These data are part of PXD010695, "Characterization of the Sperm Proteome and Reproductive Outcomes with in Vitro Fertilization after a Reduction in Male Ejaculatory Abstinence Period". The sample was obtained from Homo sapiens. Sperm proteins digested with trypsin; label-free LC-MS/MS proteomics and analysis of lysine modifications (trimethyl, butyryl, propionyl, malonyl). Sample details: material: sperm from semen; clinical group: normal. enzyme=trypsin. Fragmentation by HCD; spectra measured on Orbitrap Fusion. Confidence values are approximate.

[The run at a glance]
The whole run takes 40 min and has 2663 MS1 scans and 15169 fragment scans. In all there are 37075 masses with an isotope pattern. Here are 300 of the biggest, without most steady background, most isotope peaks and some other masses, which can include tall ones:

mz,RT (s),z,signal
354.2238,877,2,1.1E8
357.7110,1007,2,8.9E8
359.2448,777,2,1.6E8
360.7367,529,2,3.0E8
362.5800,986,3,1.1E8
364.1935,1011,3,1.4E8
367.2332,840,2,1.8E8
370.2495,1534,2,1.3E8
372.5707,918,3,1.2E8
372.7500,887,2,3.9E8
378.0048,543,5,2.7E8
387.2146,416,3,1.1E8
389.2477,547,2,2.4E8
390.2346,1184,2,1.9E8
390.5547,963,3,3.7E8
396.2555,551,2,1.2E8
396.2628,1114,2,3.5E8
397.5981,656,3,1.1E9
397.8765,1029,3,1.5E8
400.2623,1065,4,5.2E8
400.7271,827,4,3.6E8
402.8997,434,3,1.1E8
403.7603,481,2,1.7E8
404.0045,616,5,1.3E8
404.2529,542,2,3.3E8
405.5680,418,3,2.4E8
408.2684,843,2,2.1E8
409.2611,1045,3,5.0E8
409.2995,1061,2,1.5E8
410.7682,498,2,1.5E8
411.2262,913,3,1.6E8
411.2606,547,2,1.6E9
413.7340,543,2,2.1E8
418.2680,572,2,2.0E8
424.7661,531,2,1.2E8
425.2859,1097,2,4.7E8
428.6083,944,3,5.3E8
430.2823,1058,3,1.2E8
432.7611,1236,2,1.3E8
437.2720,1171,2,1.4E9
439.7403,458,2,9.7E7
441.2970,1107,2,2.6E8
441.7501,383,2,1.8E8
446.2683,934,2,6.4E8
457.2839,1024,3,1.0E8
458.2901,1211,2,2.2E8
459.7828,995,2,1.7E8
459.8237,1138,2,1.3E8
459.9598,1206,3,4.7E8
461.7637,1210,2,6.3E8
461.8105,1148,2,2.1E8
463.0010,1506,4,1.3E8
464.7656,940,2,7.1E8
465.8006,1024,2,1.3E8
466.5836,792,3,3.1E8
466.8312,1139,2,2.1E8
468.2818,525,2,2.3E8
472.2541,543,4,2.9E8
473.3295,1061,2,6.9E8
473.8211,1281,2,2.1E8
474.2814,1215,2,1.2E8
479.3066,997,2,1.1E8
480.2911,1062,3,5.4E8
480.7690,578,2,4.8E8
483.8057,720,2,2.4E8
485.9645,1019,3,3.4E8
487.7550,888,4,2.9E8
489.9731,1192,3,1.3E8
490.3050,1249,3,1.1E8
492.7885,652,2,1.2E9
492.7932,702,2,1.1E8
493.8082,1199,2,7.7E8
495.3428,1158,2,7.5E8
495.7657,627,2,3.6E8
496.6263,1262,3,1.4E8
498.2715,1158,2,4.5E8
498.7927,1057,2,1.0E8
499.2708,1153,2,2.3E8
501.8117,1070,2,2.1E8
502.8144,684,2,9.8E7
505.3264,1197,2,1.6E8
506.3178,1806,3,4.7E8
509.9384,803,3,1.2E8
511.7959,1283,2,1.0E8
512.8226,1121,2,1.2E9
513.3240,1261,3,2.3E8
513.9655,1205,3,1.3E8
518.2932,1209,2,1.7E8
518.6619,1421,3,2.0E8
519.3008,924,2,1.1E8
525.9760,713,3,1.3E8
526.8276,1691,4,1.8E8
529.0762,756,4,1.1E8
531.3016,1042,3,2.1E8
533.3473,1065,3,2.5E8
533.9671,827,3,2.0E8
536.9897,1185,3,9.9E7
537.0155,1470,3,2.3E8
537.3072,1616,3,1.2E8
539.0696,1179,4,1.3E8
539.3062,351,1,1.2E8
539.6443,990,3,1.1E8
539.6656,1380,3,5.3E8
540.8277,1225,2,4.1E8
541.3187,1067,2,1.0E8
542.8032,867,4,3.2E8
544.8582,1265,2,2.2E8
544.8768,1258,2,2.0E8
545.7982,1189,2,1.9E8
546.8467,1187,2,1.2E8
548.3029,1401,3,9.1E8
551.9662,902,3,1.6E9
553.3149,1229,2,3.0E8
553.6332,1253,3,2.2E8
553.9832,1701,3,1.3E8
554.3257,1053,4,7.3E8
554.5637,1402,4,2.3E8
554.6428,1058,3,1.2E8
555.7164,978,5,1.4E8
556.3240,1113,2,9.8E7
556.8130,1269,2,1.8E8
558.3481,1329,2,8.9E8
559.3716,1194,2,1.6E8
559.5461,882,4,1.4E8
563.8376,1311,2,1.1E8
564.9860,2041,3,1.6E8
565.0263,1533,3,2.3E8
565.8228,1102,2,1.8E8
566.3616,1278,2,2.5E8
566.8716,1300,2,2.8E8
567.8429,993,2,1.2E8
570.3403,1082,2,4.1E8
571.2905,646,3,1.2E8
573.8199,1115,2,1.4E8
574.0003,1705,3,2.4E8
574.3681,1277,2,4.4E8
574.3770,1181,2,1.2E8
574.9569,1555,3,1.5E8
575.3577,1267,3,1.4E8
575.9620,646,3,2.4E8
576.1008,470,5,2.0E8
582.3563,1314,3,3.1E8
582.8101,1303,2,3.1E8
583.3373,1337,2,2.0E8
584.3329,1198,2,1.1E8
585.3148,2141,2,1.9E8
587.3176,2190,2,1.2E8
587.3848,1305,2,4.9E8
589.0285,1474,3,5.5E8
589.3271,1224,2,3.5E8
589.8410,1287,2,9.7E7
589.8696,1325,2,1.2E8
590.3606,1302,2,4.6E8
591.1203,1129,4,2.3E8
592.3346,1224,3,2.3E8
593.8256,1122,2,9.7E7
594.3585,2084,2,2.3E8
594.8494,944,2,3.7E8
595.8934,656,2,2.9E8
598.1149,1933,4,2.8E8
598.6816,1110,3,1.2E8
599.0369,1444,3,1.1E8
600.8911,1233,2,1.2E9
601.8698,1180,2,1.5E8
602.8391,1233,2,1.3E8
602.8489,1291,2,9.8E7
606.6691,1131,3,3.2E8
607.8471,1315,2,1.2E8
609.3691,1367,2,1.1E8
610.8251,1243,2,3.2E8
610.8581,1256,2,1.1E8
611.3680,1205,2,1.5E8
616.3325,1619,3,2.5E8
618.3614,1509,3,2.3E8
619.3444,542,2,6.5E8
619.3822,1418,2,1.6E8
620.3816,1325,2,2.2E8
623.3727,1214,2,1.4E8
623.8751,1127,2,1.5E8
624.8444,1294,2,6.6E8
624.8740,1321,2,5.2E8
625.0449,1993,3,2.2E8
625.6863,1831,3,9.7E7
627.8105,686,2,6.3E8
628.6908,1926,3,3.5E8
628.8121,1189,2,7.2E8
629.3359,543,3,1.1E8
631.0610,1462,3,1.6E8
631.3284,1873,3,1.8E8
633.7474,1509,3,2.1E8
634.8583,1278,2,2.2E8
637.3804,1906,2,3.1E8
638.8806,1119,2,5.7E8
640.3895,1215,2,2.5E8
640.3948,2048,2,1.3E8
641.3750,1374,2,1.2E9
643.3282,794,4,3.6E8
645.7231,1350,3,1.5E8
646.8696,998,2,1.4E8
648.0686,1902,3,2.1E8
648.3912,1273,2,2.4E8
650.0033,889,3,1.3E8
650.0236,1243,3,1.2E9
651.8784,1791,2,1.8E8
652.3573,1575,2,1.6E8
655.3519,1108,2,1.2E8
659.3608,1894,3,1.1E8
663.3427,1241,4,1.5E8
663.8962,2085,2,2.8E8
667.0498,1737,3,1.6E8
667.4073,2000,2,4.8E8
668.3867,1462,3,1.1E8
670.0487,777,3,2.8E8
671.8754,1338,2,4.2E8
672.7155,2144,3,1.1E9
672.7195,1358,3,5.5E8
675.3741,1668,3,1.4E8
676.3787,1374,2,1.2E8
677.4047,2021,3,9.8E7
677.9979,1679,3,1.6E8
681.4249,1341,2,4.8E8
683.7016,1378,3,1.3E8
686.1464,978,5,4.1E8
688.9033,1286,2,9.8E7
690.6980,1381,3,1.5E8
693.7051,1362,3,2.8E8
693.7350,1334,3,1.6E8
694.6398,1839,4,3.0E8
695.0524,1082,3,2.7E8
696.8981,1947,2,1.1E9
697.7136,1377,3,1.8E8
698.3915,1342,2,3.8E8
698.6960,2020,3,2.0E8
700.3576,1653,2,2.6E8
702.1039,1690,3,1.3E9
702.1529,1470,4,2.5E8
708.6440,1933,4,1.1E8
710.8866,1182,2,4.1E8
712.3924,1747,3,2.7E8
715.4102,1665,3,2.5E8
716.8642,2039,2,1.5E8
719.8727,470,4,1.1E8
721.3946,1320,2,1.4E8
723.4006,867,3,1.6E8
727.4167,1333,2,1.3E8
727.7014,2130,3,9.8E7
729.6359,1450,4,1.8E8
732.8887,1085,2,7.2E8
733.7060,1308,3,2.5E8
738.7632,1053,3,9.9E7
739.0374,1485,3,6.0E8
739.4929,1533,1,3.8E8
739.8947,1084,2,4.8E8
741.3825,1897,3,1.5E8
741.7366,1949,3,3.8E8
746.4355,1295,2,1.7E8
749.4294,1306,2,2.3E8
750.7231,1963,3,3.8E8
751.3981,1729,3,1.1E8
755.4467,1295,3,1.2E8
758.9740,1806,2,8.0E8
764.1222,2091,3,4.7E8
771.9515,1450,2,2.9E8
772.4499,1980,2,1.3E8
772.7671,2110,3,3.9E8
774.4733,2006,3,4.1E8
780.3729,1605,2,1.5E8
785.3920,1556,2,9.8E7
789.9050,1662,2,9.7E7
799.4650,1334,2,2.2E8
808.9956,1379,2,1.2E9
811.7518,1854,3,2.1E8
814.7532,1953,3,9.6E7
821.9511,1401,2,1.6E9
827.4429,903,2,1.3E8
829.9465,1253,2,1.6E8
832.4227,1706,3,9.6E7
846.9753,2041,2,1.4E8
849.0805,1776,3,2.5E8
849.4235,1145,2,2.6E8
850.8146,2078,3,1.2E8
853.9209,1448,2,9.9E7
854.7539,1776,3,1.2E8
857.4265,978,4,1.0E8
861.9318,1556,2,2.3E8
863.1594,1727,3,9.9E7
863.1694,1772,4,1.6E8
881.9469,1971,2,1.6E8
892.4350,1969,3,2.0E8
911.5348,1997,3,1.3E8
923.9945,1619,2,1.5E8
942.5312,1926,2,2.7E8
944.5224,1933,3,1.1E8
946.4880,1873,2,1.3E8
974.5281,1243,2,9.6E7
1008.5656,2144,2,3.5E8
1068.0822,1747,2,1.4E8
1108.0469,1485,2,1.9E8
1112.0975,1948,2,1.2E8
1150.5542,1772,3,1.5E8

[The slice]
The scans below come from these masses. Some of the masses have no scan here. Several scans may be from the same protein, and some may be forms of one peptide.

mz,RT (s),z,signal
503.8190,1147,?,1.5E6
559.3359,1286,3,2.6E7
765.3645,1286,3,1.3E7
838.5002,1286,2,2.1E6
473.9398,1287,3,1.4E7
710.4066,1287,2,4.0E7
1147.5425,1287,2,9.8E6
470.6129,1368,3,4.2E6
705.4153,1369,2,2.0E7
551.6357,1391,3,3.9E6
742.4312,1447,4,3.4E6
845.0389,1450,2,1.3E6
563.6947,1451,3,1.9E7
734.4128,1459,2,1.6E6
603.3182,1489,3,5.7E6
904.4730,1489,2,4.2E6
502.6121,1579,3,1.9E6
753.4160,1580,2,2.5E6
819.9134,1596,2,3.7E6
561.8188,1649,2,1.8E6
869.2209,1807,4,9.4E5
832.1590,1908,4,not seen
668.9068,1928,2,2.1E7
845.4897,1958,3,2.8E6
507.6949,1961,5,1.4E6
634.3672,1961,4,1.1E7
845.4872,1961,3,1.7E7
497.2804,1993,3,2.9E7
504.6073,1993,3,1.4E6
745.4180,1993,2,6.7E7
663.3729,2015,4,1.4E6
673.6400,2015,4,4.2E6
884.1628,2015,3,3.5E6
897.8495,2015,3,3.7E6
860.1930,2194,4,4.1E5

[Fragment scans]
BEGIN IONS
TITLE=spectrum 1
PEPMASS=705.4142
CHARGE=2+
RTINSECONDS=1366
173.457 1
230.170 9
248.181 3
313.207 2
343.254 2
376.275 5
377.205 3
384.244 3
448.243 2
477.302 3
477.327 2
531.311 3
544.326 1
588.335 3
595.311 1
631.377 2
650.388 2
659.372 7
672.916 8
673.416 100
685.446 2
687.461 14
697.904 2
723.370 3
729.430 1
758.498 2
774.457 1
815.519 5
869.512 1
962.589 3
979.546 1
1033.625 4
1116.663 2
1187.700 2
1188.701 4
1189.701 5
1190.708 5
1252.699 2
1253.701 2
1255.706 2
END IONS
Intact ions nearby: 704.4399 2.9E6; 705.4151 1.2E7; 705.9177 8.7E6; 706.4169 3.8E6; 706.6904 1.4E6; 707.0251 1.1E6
Possible sequences:
#1 [TMT6plex]-M[Oxidation]AFGAPLTK[TMT6plex], probability 99%
Source protein: Short-chain specific acyl-CoA dehydrogenase, mitochondrial (ACADS, P16219)
Ion assignments: 376.275 y1, 477.327 y2, 687.461 y4, 758.498 y5, 815.519 y6, 962.589 y7, 1033.625 y8, 377.205 b1, 448.243 b2, 595.311 b3, 723.370 b5, 384.244 b2-CH4SO, 531.311 b3-CH4SO, 588.335 b4-CH4SO, 659.372 b5-CH4SO, 869.512 b7-CH4SO, 673.416 precursor-CH4SO^2, 230.170 whole tag

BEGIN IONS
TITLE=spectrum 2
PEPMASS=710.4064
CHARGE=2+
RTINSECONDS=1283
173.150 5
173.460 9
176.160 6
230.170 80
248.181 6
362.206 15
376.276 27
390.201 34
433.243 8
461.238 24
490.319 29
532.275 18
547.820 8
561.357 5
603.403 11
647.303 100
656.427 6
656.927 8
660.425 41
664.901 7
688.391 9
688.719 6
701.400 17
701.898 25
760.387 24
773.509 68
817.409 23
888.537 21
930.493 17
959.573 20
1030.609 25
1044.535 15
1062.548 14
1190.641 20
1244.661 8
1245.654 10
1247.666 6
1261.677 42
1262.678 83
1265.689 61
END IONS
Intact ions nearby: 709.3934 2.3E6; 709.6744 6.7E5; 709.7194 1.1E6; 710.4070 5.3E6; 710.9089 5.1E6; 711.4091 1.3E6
Possible sequences:
#1 [TMT6plex]-C[Carbamidomethyl]AADLGLNK[TMT6plex], probability 99%
Source protein: Adenosine 5'-monophosphoramidase HINT1 (HINT1, P49773)
Ion assignments: 376.276 y1, 490.319 y2, 603.403 y3, 660.425 y4, 773.509 y5, 888.537 y6, 959.573 y7, 1030.609 y8, 390.201 b1, 461.238 b2, 532.275 b3, 647.303 b4, 760.387 b5, 817.409 b6, 930.493 b7, 1044.535 b8, 362.206 a1, 433.243 a2, 701.400 precursor-H2O^2, 701.898 precursor-NH3^2, 230.170 whole tag

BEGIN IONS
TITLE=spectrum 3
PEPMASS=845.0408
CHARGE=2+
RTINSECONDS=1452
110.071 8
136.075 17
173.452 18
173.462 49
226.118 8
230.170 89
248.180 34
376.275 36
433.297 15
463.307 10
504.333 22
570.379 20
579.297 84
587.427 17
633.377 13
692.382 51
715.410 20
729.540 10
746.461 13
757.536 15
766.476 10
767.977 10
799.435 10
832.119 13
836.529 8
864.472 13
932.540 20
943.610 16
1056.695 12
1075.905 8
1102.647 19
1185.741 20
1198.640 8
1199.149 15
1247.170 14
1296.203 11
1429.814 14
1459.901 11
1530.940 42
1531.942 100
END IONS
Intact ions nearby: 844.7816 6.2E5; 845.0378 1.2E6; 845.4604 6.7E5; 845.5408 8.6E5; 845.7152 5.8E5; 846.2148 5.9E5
Possible sequences:
#1 [TMT6plex]-K[TMT6plex]GIWLEAGK[TMT6plex], probability 99%
Source protein: Talin-1 (TLN1, Q9Y490)
Ion assignments: 376.275 y1, 433.297 y2, 504.333 y3, 633.377 y4, 746.461 y5, 932.540 y6, 1102.647 y8, 587.427 b1, 757.536 b3, 943.610 b4, 1056.695 b5, 1185.741 b6, 463.307 b4-H2O^2, 729.540 a3, 836.529 precursor-NH3^2, 230.170 whole tag

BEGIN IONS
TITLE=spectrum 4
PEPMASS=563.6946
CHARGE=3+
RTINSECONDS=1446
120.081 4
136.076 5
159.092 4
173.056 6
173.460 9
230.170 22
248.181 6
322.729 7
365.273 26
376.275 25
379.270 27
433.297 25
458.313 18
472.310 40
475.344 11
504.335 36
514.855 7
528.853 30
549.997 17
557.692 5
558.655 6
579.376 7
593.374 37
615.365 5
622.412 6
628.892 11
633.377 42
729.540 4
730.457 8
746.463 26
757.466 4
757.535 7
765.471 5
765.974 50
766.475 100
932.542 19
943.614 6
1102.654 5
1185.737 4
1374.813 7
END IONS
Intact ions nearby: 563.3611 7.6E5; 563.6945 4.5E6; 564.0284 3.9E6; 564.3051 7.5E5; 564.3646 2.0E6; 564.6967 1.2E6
The same neutral mass as scan 3, in a different charge state and at about the same time. The peaks in common include that scan's b6, y1, y2, y3, y4, y5, y6 and y8.
Possible sequences:
#1 [TMT6plex]-K[TMT6plex]GIWLEAGK[TMT6plex], probability 99%
Source protein: Talin-1 (TLN1, Q9Y490)
Ion assignments: 376.275 y1, 433.297 y2, 504.335 y3, 633.377 y4, 746.463 y5, 932.542 y6, 1102.654 y8, 322.729 b2^2, 757.535 b3, 379.270 b3^2, 943.614 b4, 472.310 b4^2, 528.853 b5^2, 1185.737 b6, 593.374 b6^2, 628.892 b7^2, 615.365 y4-H2O, 729.540 a3, 557.692 precursor-H2O^3, 159.092 immonium W, 230.170 whole tag

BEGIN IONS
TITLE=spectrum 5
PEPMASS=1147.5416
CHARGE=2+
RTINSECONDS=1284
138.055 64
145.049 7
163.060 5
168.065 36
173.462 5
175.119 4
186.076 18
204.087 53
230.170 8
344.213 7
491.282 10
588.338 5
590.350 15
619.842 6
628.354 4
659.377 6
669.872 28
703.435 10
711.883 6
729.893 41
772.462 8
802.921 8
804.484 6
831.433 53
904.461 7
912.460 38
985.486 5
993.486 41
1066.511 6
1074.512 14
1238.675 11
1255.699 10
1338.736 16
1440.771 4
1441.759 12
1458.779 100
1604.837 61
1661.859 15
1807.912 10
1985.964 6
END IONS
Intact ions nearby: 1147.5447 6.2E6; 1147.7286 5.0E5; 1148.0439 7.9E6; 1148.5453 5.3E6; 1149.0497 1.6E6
Possible sequences:
#1 [TMT6plex]-NFVITYN[Glycan:HexNAc2Hex3Fuc1]R, probability 90%
Source protein: Cathepsin F (CTSF, Q9UBX1)
Ion assignments: 175.119 y1, 344.213 b1, 491.282 b2, 590.350 b3, 703.435 b4, 804.484 b5, 138.055 ox HexNAc fragment, 168.065 ox HexNAc-2H2O, 186.076 ox HexNAc-H2O, 204.087 ox HexNAc, 628.354 Y0^2, 729.893 Y1^2, 802.921 Y1+Fuc^2, 831.433 Y2^2, 904.461 Y2+Fuc^2, 912.460 Y3^2, 993.486 Y4^2, 1074.512 Y5^2, 1255.699 Y0, 1458.779 Y1, 1604.837 Y1+Fuc, 1661.859 Y2, 1807.912 Y2+Fuc, 1985.964 Y4, 230.170 whole tag

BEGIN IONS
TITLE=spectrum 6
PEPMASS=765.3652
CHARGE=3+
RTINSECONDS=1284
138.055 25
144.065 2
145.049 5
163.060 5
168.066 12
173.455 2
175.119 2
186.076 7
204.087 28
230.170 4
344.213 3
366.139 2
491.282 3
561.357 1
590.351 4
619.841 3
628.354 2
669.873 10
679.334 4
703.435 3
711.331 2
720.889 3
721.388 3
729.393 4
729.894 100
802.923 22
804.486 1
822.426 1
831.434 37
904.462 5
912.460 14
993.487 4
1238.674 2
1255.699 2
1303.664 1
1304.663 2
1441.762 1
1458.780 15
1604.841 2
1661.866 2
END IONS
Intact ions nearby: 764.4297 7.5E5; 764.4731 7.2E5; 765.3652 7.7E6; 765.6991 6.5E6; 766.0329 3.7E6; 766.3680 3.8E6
Possible sequences:
#1 [TMT6plex]-NFVITYN[Glycan:HexNAc2Hex3Fuc1]R, probability 90%
Source protein: Cathepsin F (CTSF, Q9UBX1)
Ion assignments: 175.119 y1, 344.213 b1, 491.282 b2, 590.351 b3, 703.435 b4, 804.486 b5, 138.055 ox HexNAc fragment, 144.065 ox HexNAc fragment, 168.066 ox HexNAc-2H2O, 186.076 ox HexNAc-H2O, 204.087 ox HexNAc, 366.139 ox HexHexNAc, 628.354 Y0^2, 729.894 Y1^2, 802.923 Y1+Fuc^2, 831.434 Y2^2, 904.462 Y2+Fuc^2, 912.460 Y3^2, 993.487 Y4^2, 1255.699 Y0, 1458.780 Y1, 1604.841 Y1+Fuc, 1661.866 Y2, 230.170 whole tag

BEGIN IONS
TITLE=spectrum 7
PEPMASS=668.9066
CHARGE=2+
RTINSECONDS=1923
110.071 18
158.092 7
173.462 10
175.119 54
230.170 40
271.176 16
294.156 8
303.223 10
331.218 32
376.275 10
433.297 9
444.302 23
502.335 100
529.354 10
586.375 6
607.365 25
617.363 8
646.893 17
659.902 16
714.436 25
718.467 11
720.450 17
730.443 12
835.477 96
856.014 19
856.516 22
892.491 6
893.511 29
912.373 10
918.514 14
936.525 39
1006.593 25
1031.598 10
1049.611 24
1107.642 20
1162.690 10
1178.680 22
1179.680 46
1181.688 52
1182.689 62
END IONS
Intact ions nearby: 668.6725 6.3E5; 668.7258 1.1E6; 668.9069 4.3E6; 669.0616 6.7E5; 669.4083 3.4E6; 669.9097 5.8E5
Possible sequences:
#1 [TMT6plex]-TIYLN[Deamidated]TLLR, probability 99%
Source protein: Cathepsin F (CTSF, Q9UBX1)
Ion assignments: 175.119 y1, 502.335 y4, 617.363 y5, 730.443 y6, 893.511 y7, 1006.593 y8, 331.218 b1, 444.302 b2, 607.365 b3, 720.450 b4, 835.477 b5, 936.525 b6, 1049.611 b7, 1162.690 b8, 158.092 y1-NH3, 271.176 y2-NH3, 918.514 b6-H2O, 1031.598 b7-H2O, 303.223 a1, 659.902 precursor-H2O^2, 230.170 whole tag

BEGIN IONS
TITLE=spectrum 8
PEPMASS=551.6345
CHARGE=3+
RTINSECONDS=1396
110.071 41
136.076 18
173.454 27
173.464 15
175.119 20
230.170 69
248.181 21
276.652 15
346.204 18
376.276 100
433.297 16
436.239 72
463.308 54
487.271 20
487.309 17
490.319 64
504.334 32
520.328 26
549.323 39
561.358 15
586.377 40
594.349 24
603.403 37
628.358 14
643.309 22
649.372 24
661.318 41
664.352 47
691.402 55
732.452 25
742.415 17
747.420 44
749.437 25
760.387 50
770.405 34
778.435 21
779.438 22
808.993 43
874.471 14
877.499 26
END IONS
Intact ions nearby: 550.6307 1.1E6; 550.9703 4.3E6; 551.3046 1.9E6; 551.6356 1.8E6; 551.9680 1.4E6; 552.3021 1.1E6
Possible sequences: unidentified

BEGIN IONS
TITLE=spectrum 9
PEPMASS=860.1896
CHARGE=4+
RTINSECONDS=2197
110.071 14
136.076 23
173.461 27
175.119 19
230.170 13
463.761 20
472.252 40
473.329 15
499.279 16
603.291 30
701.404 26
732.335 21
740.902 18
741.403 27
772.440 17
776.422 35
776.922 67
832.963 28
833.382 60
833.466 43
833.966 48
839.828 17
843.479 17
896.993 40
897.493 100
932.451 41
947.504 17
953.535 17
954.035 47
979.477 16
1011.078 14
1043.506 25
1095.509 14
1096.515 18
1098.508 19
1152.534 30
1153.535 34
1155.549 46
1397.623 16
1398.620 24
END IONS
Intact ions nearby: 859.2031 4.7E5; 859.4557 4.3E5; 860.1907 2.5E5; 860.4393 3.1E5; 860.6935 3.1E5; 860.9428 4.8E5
Possible sequences: not identified

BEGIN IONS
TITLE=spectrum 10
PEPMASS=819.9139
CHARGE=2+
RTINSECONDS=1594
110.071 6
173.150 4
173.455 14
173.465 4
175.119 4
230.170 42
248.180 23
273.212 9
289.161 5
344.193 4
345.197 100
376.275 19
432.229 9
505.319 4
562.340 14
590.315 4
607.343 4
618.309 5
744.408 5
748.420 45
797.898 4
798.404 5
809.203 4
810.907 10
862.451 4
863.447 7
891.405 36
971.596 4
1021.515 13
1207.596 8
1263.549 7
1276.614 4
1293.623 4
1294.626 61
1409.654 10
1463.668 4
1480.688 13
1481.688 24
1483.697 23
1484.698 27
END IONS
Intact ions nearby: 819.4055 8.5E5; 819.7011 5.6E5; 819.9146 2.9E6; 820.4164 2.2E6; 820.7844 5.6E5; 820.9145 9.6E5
Possible sequences:
#1 [TMT6plex]-N[Deamidated]SWGTDWGEK[TMT6plex], probability 99%
Source protein: Cathepsin F (CTSF, Q9UBX1)
Ion assignments: 376.275 y1, 505.319 y2, 562.340 y3, 748.420 y4, 863.447 y5, 1021.515 y7, 1207.596 y8, 1294.626 y9, 345.197 b1, 432.229 b2, 618.309 b3, 891.405 b6, 1263.549 b9, 1276.614 y9-H2O, 590.315 a3, 810.907 precursor-H2O^2, 230.170 whole tag

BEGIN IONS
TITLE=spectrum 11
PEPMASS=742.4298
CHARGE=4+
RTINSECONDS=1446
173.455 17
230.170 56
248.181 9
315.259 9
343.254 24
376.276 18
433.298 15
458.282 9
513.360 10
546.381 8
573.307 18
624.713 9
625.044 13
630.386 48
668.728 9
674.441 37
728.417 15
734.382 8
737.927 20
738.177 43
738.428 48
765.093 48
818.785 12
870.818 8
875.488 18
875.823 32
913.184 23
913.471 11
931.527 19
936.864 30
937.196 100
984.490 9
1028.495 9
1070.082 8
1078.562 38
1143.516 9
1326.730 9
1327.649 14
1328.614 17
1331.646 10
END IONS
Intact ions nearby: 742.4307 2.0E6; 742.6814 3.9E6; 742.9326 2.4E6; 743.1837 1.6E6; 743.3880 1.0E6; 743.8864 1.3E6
Possible sequences:
#1 [TMT6plex]-LGISFSEDQQK[TMT6plex]EK[TMT6plex]DQLGK[TMT6plex], probability 90%
Source protein: Outer dynein arm-docking complex subunit 2 (ODAD2, Q5T2S8)
Ion assignments: 376.276 y1, 433.298 y2, 546.381 y3, 674.441 y4, 630.386 y10^3, 668.728 y11^3, 818.785 y15^3, 875.488 y17^3, 343.254 b1, 513.360 b3, 1078.562 b8, 765.093 b14^3, 315.259 a1, 737.927 precursor-H2O^4, 738.177 precursor-NH3^4, 230.170 whole tag, 738.428 precursor-NH3^4 iso1, 875.823 y17^3 iso1

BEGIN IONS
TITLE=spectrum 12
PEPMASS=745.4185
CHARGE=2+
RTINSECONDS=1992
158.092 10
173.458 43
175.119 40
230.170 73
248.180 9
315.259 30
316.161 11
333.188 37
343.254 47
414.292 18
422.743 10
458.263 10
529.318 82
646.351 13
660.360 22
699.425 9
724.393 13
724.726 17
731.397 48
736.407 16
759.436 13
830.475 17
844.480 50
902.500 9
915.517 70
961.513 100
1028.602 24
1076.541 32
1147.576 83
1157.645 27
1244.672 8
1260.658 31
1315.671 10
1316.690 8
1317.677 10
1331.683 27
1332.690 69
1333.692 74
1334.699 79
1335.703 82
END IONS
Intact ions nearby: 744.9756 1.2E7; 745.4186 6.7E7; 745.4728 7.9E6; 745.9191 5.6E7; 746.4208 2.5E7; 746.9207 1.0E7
Possible sequences:
#1 [TMT6plex]-LADMALALESAR, probability 99%
Source protein: Short-chain specific acyl-CoA dehydrogenase, mitochondrial (ACADS, P16219)
Ion assignments: 175.119 y1, 333.188 y3, 646.351 y6, 759.436 y7, 830.475 y8, 961.513 y9, 1076.541 y10, 1147.576 y11, 343.254 b1, 414.292 b2, 529.318 b3, 660.360 b4, 731.397 b5, 844.480 b6, 915.517 b7, 1028.602 b8, 1157.645 b9, 1244.672 b10, 158.092 y1-NH3, 316.161 y3-NH3, 315.259 a1, 736.407 precursor-H2O^2, 230.170 whole tag

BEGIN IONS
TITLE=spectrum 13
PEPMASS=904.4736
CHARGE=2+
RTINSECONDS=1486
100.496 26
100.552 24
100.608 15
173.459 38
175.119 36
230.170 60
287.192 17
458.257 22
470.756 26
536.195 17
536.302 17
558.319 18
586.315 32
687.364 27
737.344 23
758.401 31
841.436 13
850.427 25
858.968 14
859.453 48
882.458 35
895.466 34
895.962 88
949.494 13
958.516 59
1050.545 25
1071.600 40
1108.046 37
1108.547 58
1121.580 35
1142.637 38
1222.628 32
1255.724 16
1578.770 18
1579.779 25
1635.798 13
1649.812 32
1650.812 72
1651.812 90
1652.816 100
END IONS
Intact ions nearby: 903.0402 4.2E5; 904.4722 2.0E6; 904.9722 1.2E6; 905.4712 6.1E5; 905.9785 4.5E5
Possible sequences:
#1 [TMT6plex]-GGNQTATVIALC[Carbamidomethyl]SMR, probability 99%
Source protein: Outer dynein arm-docking complex subunit 2 (ODAD2, Q5T2S8)
Ion assignments: 175.119 y1, 737.344 y6, 850.427 y7, 949.494 y8, 1050.545 y9, 1121.580 y10, 1222.628 y11, 287.192 b1, 458.257 b3, 586.315 b4, 687.364 b5, 758.401 b6, 859.453 b7, 958.516 b8, 1071.600 b9, 1142.637 b10, 1255.724 b11, 536.195 y4-NH3, 841.436 b7-H2O, 558.319 a4, 895.466 precursor-H2O^2, 895.962 precursor-NH3^2, 230.170 whole tag

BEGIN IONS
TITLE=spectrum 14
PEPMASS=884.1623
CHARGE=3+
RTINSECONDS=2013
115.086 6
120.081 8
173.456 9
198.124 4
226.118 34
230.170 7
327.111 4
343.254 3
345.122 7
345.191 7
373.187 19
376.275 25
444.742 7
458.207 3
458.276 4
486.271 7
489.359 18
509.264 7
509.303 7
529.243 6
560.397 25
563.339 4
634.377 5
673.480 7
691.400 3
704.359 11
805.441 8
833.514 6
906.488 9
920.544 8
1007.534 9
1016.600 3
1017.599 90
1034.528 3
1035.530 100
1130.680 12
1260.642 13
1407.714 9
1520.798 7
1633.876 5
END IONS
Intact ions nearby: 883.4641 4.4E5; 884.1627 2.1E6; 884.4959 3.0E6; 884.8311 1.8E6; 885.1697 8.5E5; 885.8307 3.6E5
Possible sequences:
#1 [TMT6plex]-LGYAGNTEPQFIIPSC[Carbamidomethyl]IAIK[TMT6plex], probability 99%
Source protein: Actin-related protein 3 (ACTR3, P61158)
Ion assignments: 376.275 y1, 489.359 y2, 560.397 y3, 673.480 y4, 833.514 y5, 920.544 y6, 1017.599 y7, 509.303 y7^2, 1130.680 y8, 343.254 b1, 563.339 b3, 634.377 b4, 691.400 b5, 805.441 b6, 906.488 b7, 1035.530 b8, 1260.642 b10, 1407.714 b11, 1520.798 b12, 1633.876 b13, 1007.534 a8, 198.124 internal PQ-CO, 226.118 internal PQ, 327.111 internal PSC[Carbamidomethyl]-H2O, 345.122 internal PSC[Carbamidomethyl], 373.187 internal PQF, 458.207 internal IPSC[Carbamidomethyl], 486.271 internal PQFI, 529.243 internal PSC[Carbamidomethyl]IA, 120.081 immonium F, 230.170 whole tag

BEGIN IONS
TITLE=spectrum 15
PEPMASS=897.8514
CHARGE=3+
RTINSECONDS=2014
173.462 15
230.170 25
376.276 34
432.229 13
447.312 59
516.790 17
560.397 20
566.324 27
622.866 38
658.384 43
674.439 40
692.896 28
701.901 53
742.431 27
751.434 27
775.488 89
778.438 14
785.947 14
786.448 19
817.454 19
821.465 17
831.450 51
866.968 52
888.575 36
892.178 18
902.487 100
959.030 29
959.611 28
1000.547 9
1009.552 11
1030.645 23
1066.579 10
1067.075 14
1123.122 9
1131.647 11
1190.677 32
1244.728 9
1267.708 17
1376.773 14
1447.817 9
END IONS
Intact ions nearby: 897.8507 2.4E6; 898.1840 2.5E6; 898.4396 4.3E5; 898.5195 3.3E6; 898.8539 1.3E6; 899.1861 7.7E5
Possible sequences:
#1 [TMT6plex]-SDNK[TMT6plex]EVLASVC[Carbamidomethyl]AAITNIAK[TMT6plex], probability 99%
Source protein: Outer dynein arm-docking complex subunit 2 (ODAD2, Q5T2S8)
Ion assignments: 376.276 y1, 447.312 y2, 560.397 y3, 674.439 y4, 775.488 y5, 888.575 y6, 959.611 y7, 1030.645 y8, 1190.677 y9, 1376.773 y11, 1447.817 y12, 432.229 b2, 516.790 b5^2, 1131.647 b6, 566.324 b6^2, 1244.728 b7, 622.866 b7^2, 658.384 b8^2, 701.901 b9^2, 751.434 b10^2, 831.450 b11^2, 866.968 b12^2, 902.487 b13^2, 959.030 b14^2, 1009.552 b15^2, 1066.579 b16^2, 1123.122 b17^2, 692.896 b9-H2O^2, 742.431 b10-H2O^2, 1000.547 b15-H2O^2, 892.178 precursor-NH3^3, 230.170 whole tag, 1067.075 b16^2 iso1

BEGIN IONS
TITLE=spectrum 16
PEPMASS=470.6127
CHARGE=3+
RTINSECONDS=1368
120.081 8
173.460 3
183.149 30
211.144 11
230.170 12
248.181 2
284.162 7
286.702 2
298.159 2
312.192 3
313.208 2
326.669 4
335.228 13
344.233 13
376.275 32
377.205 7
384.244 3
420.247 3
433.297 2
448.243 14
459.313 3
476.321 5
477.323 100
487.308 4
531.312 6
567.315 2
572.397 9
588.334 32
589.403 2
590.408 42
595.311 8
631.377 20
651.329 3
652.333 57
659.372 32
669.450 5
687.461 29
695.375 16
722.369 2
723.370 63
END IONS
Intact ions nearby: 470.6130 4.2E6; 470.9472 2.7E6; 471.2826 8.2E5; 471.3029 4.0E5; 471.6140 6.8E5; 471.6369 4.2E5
The same neutral mass as scan 1, at another charge and at about the same time. Recurring here: that scan's b1, b2, b3, b5, y1, y2 and y4.
Possible sequences:
#1 [TMT6plex]-M[Oxidation]AFGAPLTK[TMT6plex], probability 99%
Source protein: Short-chain specific acyl-CoA dehydrogenase, mitochondrial (ACADS, P16219)
Ion assignments: 376.275 y1, 477.323 y2, 590.408 y3, 687.461 y4, 344.233 y4^2, 377.205 b1, 448.243 b2, 595.311 b3, 652.333 b4, 723.370 b5, 459.313 y2-H2O, 572.397 y3-H2O, 286.702 y3-H2O^2, 669.450 y4-H2O, 335.228 y4-H2O^2, 384.244 b2-CH4SO, 531.312 b3-CH4SO, 588.334 b4-CH4SO, 659.372 b5-CH4SO, 420.247 a2, 567.315 a3, 695.375 a5, 183.149 internal PL-CO, 211.144 internal PL, 312.192 internal PLT, 120.081 immonium F, 230.170 whole tag

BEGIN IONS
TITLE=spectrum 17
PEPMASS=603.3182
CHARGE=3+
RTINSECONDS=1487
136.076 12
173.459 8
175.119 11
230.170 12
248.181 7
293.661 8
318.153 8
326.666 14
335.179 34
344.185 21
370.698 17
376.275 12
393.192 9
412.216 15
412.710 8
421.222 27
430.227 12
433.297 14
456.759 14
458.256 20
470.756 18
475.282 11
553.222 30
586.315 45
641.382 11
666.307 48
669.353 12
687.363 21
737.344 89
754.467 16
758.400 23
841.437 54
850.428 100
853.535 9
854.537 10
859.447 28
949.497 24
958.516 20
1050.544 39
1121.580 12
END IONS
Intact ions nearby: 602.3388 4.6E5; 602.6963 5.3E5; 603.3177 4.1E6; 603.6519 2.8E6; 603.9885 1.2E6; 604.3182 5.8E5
Same neutral mass as scan 13, in a different charge state and at about the same time. The peaks in common include scan 13's b7, b8, y1, y6, y7, y8, y9 and y10.
Possible sequences:
#1 [TMT6plex]-GGNQTATVIALC[Carbamidomethyl]SMR, probability 99%
Source protein: Outer dynein arm-docking complex subunit 2 (ODAD2, Q5T2S8)
Ion assignments: 175.119 y1, 393.192 y3, 553.222 y4, 666.307 y5, 737.344 y6, 850.428 y7, 949.497 y8, 1050.544 y9, 1121.580 y10, 458.256 b3, 586.315 b4, 687.363 b5, 758.400 b6, 859.447 b7, 958.516 b8, 669.353 b5-H2O, 841.437 b7-H2O, 230.170 whole tag

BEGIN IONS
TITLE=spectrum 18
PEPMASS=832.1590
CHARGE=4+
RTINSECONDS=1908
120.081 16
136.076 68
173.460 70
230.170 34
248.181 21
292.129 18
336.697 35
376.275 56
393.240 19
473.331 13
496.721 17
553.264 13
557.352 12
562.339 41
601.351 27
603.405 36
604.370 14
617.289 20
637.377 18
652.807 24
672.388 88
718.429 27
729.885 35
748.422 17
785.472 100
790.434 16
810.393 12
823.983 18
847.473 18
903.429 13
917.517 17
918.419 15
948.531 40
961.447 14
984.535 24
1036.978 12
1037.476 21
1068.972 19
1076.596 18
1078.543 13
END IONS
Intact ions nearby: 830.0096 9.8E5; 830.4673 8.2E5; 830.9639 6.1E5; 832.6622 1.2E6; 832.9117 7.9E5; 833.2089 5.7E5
Possible sequences:
#1 [TMT6plex]-ATAQALYQLSEDADNC[Carbamidomethyl]ITM[Oxidation]HEN[Deamidated]GAVK[TMT6plex], probability 99%
Source protein: Outer dynein arm-docking complex subunit 2 (ODAD2, Q5T2S8)
Ion assignments: 376.275 y1, 603.405 y4, 718.429 y5, 847.473 y6, 984.535 y7, 810.393 y12^2, 903.429 y14^2, 1068.972 y17^2, 601.351 b4, 672.388 b5, 785.472 b6, 948.531 b7, 1076.596 b8, 1036.978 y17-CH4SO^2, 292.129 internal YQ, 136.076 immonium Y, 230.170 whole tag, 1037.476 y17-CH4SO^2 iso1

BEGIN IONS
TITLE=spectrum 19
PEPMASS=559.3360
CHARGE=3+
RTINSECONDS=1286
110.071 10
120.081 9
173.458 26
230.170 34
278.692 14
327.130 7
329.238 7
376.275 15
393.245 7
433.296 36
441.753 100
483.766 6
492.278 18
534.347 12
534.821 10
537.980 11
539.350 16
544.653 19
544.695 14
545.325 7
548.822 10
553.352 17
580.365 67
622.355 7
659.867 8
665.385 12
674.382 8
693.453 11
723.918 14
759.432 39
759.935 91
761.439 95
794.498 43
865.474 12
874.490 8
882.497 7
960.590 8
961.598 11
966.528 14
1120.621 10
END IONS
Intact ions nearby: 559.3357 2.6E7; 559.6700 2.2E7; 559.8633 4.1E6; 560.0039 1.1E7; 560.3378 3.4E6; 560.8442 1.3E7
Possible sequences:
#1 [TMT6plex]-VARPGGDTIFGK[TMT6plex], probability 99%
Source protein: Adenosine 5'-monophosphoramidase HINT1 (HINT1, P49773)
Ion assignments: 376.275 y1, 433.296 y2, 580.365 y3, 693.453 y4, 794.498 y5, 1120.621 y9, 674.382 y11^2, 329.238 b1, 278.692 b3^2, 882.497 b7, 441.753 b7^2, 492.278 b8^2, 548.822 b9^2, 622.355 b10^2, 539.350 b3-NH3, 865.474 b7-NH3, 483.766 b8-NH3^2, 327.130 internal PGGD, 120.081 immonium F, 230.170 whole tag

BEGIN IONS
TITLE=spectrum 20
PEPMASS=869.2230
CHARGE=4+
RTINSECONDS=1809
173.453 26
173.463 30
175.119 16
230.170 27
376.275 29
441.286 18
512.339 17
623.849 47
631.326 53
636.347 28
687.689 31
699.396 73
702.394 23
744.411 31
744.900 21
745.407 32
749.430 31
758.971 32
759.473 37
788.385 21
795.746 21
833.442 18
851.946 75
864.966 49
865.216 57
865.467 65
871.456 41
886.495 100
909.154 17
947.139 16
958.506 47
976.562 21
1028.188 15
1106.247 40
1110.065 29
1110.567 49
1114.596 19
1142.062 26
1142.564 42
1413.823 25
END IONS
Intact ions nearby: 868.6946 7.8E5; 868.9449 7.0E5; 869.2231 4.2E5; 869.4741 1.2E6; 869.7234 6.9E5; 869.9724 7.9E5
Possible sequences:
#1 [TMT6plex]-K[TMT6plex]FFYSDQNVDSRDPVQLNLLYVQAR, probability 90%
Source protein: Talin-1 (TLN1, Q9Y490) (or a close relative)
Ion assignments: 175.119 y1, 636.347 y5, 749.430 y6, 976.562 y8, 1413.823 y12, 886.495 y15^2, 1114.596 y19^2, 441.286 b3^2, 623.849 b6^2, 744.900 b8^2, 851.946 b10^2, 687.689 b13^3, 795.746 b16^3, 833.442 b17^3, 871.456 b18^3, 909.154 b19^3, 864.966 precursor-NH3^4, 230.170 whole tag, 745.407 b8^2 iso1, 865.216 precursor-NH3^4 iso1, 865.467 precursor-NH3^4 iso2
Likely interfering peptide: [TMT6plex]-SGDAAIVDMVPGK[TMT6plex]PM[Oxidation]C[Carbamidomethyl]VESFSDYPPLGR, 4+, precursor 868.19. Ions: 631.326 b5, 702.394 y6, 744.411 b6, 958.506 b8

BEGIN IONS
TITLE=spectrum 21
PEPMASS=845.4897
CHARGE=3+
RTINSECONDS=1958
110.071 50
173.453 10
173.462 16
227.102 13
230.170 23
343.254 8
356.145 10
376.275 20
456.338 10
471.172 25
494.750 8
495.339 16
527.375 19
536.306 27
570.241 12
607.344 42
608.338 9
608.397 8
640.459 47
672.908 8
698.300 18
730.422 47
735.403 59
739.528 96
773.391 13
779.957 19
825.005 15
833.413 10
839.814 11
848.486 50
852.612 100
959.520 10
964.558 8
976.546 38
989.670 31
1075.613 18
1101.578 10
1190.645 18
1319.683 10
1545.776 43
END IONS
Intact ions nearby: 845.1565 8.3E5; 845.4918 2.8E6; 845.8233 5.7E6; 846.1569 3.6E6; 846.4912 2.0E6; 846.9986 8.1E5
Possible sequences:
#1 [TMT6plex]-LLALVIHPEEDVQIQAC[Carbamidomethyl]K[TMT6plex], probability 99%
Source protein: Armadillo repeat-containing protein 12 (ARMC12, Q5T9G4)
Ion assignments: 376.275 y1, 536.306 y2, 607.344 y3, 735.403 y4, 848.486 y5, 976.546 y6, 1075.613 y7, 1190.645 y8, 1319.683 y9, 1545.776 y11, 773.391 y11^2, 343.254 b1, 456.338 b2, 527.375 b3, 640.459 b4, 739.528 b5, 852.612 b6, 989.670 b7, 495.339 b7^2, 672.908 b10^2, 730.422 b11^2, 779.957 b12^2, 964.558 b15^2, 959.520 y6-NH3, 833.413 y12-NH3^2, 839.814 precursor-NH3^3, 227.102 internal PE, 356.145 internal PEE, 471.172 internal PEED, 570.241 internal PEEDV, 698.300 internal PEEDVQ, 110.071 immonium H, 230.170 whole tag

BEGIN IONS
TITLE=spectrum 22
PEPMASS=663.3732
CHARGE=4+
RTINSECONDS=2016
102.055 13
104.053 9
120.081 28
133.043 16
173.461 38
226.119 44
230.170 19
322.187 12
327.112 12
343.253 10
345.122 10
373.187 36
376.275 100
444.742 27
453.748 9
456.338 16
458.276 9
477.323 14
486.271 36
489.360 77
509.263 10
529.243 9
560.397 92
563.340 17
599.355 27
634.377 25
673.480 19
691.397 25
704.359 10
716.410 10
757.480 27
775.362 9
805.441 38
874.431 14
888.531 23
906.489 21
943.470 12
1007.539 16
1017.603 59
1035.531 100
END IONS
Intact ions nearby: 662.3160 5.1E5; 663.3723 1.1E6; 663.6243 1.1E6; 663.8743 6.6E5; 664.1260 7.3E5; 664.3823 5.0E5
The same neutral mass as scan 14, in a different charge state and at about the same time. The peaks in common include scan 14's b6, b7, b8, y1, y2, y3, y4 and y7.
Possible sequences:
#1 [TMT6plex]-LGYAGNTEPQFIIPSC[Carbamidomethyl]IAIK[TMT6plex], probability 99%
Source protein: Actin-related protein 3 (ACTR3, P61158)
Ion assignments: 376.275 y1, 489.360 y2, 560.397 y3, 673.480 y4, 1017.603 y7, 343.253 b1, 563.340 b3, 634.377 b4, 691.397 b5, 805.441 b6, 906.489 b7, 1035.531 b8, 1007.539 a8, 226.119 internal PQ, 327.112 internal PSC[Carbamidomethyl]-H2O, 345.122 internal PSC[Carbamidomethyl], 373.187 internal PQF, 486.271 internal PQFI, 529.243 internal PSC[Carbamidomethyl]IA, 599.355 internal PQFII, 102.055 immonium E, 120.081 immonium F, 133.043 immonium C(cam), 230.170 whole tag

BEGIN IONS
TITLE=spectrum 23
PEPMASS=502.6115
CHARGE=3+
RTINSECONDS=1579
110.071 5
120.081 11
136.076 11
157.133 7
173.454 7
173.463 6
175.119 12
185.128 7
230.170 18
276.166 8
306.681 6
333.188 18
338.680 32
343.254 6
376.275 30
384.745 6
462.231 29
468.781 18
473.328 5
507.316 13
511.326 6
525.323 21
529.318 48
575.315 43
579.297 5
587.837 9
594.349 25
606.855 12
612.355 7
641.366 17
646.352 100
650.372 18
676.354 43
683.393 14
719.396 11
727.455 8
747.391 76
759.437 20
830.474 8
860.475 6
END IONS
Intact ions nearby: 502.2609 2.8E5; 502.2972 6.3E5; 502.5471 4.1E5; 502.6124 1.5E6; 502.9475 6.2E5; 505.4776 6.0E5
Against scan 12, the neutral mass is about 15.99 Da heavier. The peaks in common include that scan's b1, b3, y1, y3, y6, y7 and y8. Shifted by that mass: scan 12's b4 to 676.354, b5 to 747.391, b6 to 860.475.
Possible sequences:
#1 [TMT6plex]-LADM[Oxidation]ALALESAR, probability 99%
Source protein: Short-chain specific acyl-CoA dehydrogenase, mitochondrial (ACADS, P16219)
Ion assignments: 175.119 y1, 333.188 y3, 462.231 y4, 575.315 y5, 646.352 y6, 759.437 y7, 830.474 y8, 343.254 b1, 529.318 b3, 676.354 b4, 747.391 b5, 860.475 b6, 612.355 b4-CH4SO, 683.393 b5-CH4SO, 719.396 a5, 157.133 internal AL-CO, 185.128 internal AL, 230.170 whole tag

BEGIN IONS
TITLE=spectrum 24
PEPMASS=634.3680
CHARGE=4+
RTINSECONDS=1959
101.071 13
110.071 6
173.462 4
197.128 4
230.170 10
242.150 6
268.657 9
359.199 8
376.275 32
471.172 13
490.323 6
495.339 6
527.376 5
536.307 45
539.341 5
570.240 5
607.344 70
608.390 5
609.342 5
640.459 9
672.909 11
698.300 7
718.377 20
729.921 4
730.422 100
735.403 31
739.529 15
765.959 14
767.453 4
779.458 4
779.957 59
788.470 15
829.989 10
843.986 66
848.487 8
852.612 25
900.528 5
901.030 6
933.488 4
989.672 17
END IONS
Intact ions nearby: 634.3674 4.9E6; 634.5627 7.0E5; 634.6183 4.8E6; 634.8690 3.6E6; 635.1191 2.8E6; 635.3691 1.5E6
Same neutral mass as scan 21, at another charge and at about the same time. Recurring here: scan 21's b10^2, b11^2, b12^2, y1, y2, y3, y4 and y5.
Possible sequences:
#1 [TMT6plex]-LLALVIHPEEDVQIQAC[Carbamidomethyl]K[TMT6plex], probability 99%
Source protein: Armadillo repeat-containing protein 12 (ARMC12, Q5T9G4)
Ion assignments: 376.275 y1, 536.307 y2, 268.657 y2^2, 607.344 y3, 735.403 y4, 848.487 y5, 527.376 b3, 640.459 b4, 739.529 b5, 852.612 b6, 989.672 b7, 495.339 b7^2, 608.390 b9^2, 672.909 b10^2, 730.422 b11^2, 779.957 b12^2, 843.986 b13^2, 900.528 b14^2, 718.377 y4-NH3, 242.150 internal QI, 471.172 internal PEED, 570.240 internal PEEDV, 698.300 internal PEEDVQ, 101.071 immonium Q, 110.071 immonium H, 230.170 whole tag, 901.030 b14^2 iso1

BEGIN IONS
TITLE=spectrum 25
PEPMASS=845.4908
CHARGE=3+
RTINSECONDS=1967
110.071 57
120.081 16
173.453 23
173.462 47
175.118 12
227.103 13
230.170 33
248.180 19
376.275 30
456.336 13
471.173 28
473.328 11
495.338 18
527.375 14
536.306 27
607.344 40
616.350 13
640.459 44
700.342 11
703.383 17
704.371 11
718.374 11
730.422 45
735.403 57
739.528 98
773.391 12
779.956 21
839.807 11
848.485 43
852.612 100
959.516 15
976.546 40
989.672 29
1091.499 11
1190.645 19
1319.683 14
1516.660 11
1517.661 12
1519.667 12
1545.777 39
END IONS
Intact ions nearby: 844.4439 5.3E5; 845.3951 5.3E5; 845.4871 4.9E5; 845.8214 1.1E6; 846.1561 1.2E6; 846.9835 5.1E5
Same precursor as scan 21 and at about the same time. Shared peaks include that scan's y3, y4, y5, y6, y8, y9, y11 and y11^2.
Possible sequences:
#1 [TMT6plex]-LLALVIHPEEDVQIQAC[Carbamidomethyl]K[TMT6plex], probability 99%
Source protein: Armadillo repeat-containing protein 12 (ARMC12, Q5T9G4)
Ion assignments: 376.275 y1, 536.306 y2, 607.344 y3, 735.403 y4, 848.485 y5, 976.546 y6, 1190.645 y8, 1319.683 y9, 1545.777 y11, 773.391 y11^2, 456.336 b2, 527.375 b3, 640.459 b4, 739.528 b5, 852.612 b6, 989.672 b7, 495.338 b7^2, 730.422 b11^2, 779.956 b12^2, 718.374 y4-NH3, 959.516 y6-NH3, 839.807 precursor-NH3^3, 227.103 internal PE, 471.173 internal PEED, 110.071 immonium H, 230.170 whole tag

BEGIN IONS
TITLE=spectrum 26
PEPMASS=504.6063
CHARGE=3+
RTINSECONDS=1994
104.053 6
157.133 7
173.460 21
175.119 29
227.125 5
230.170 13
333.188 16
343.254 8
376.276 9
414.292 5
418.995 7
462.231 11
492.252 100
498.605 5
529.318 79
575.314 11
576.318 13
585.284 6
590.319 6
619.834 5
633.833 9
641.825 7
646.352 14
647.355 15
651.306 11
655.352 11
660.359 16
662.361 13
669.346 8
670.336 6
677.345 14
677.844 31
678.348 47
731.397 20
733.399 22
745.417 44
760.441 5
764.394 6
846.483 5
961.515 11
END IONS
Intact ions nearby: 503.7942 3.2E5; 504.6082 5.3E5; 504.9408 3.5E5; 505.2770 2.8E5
Possible sequences: unidentified

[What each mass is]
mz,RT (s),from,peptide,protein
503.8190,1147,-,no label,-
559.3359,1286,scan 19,[TMT6plex]-VARPGGDTIFGK[TMT6plex],HINT1
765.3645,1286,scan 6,[TMT6plex]-NFVITYN[Glycan:HexNAc2Hex3Fuc1]R,CTSF
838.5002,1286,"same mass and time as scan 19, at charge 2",[TMT6plex]-VARPGGDTIFGK[TMT6plex],HINT1
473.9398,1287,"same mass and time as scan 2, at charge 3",[TMT6plex]-C[Carbamidomethyl]AADLGLNK[TMT6plex],HINT1
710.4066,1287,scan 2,[TMT6plex]-C[Carbamidomethyl]AADLGLNK[TMT6plex],HINT1
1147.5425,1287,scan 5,[TMT6plex]-NFVITYN[Glycan:HexNAc2Hex3Fuc1]R,CTSF
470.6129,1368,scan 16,[TMT6plex]-M[Oxidation]AFGAPLTK[TMT6plex],ACADS
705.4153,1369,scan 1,[TMT6plex]-M[Oxidation]AFGAPLTK[TMT6plex],ACADS
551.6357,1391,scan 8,no label,-
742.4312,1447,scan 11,[TMT6plex]-LGISFSEDQQK[TMT6plex]EK[TMT6plex]DQLGK[TMT6plex],ODAD2
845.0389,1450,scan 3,[TMT6plex]-K[TMT6plex]GIWLEAGK[TMT6plex],TLN1
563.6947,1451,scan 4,[TMT6plex]-K[TMT6plex]GIWLEAGK[TMT6plex],TLN1
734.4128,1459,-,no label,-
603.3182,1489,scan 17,[TMT6plex]-GGNQTATVIALC[Carbamidomethyl]SMR,ODAD2
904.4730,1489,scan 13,[TMT6plex]-GGNQTATVIALC[Carbamidomethyl]SMR,ODAD2
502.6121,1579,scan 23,[TMT6plex]-LADM[Oxidation]ALALESAR,ACADS
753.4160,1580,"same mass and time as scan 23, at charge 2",[TMT6plex]-LADM[Oxidation]ALALESAR,ACADS
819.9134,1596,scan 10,[TMT6plex]-N[Deamidated]SWGTDWGEK[TMT6plex],CTSF
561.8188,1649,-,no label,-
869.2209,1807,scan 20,[TMT6plex]-K[TMT6plex]FFYSDQNVDSRDPVQLNLLYVQAR,TLN1 (or a close relative)
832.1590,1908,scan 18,[TMT6plex]-ATAQALYQLSEDADNC[Carbamidomethyl]ITM[Oxidation]HEN[Deamidated]GAVK[TMT6plex],ODAD2
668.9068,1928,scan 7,[TMT6plex]-TIYLN[Deamidated]TLLR,CTSF
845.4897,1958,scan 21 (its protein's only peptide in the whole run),[TMT6plex]-LLALVIHPEEDVQIQAC[Carbamidomethyl]K[TMT6plex],ARMC12 (rests on one peptide)
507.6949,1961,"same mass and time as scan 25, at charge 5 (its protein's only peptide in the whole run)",[TMT6plex]-LLALVIHPEEDVQIQAC[Carbamidomethyl]K[TMT6plex],ARMC12 (rests on one peptide)
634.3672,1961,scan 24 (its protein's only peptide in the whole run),[TMT6plex]-LLALVIHPEEDVQIQAC[Carbamidomethyl]K[TMT6plex],ARMC12 (rests on one peptide)
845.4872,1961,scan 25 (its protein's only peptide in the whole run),[TMT6plex]-LLALVIHPEEDVQIQAC[Carbamidomethyl]K[TMT6plex],ARMC12 (rests on one peptide)
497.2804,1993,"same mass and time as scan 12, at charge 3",[TMT6plex]-LADMALALESAR,ACADS
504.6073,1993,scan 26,no label,-
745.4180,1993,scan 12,[TMT6plex]-LADMALALESAR,ACADS
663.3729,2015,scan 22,[TMT6plex]-LGYAGNTEPQFIIPSC[Carbamidomethyl]IAIK[TMT6plex],ACTR3
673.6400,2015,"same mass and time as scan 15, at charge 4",[TMT6plex]-SDNK[TMT6plex]EVLASVC[Carbamidomethyl]AAITNIAK[TMT6plex],ODAD2
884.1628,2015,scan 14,[TMT6plex]-LGYAGNTEPQFIIPSC[Carbamidomethyl]IAIK[TMT6plex],ACTR3
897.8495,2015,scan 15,[TMT6plex]-SDNK[TMT6plex]EVLASVC[Carbamidomethyl]AAITNIAK[TMT6plex],ODAD2
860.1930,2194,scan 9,no label,-

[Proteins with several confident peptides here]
- Scans 1, 12, 16 and 23: 2 peptides of Short-chain specific acyl-CoA dehydrogenase, mitochondrial (ACADS, P16219). These scans cover residues 298-306 and 314-325 of its 412 residues.
- Scans 2 and 19: 2 peptides of Adenosine 5'-monophosphoramidase HINT1 (HINT1, P49773). These scans cover residues 10-21 and 84-92 of its 126 residues.
- Scans 3, 4 and 20: 2 peptides of Talin-1 (TLN1, Q9Y490). These scans cover residues 58-66 and 196-220 of its 2541 residues. 1 of the peptides could also come from a close relative.
- Scans 5, 6, 7 and 10: 3 peptides of Cathepsin F (CTSF, Q9UBX1). These scans cover residues 189-196, 246-254 and 451-460 of its 484 residues.
- Scans 11, 13, 15, 17 and 18: 4 peptides of Outer dynein arm-docking complex subunit 2 (ODAD2, Q5T2S8). These scans cover residues 312-329, 463-477, 892-910 and 982-1007 of its 1044 residues.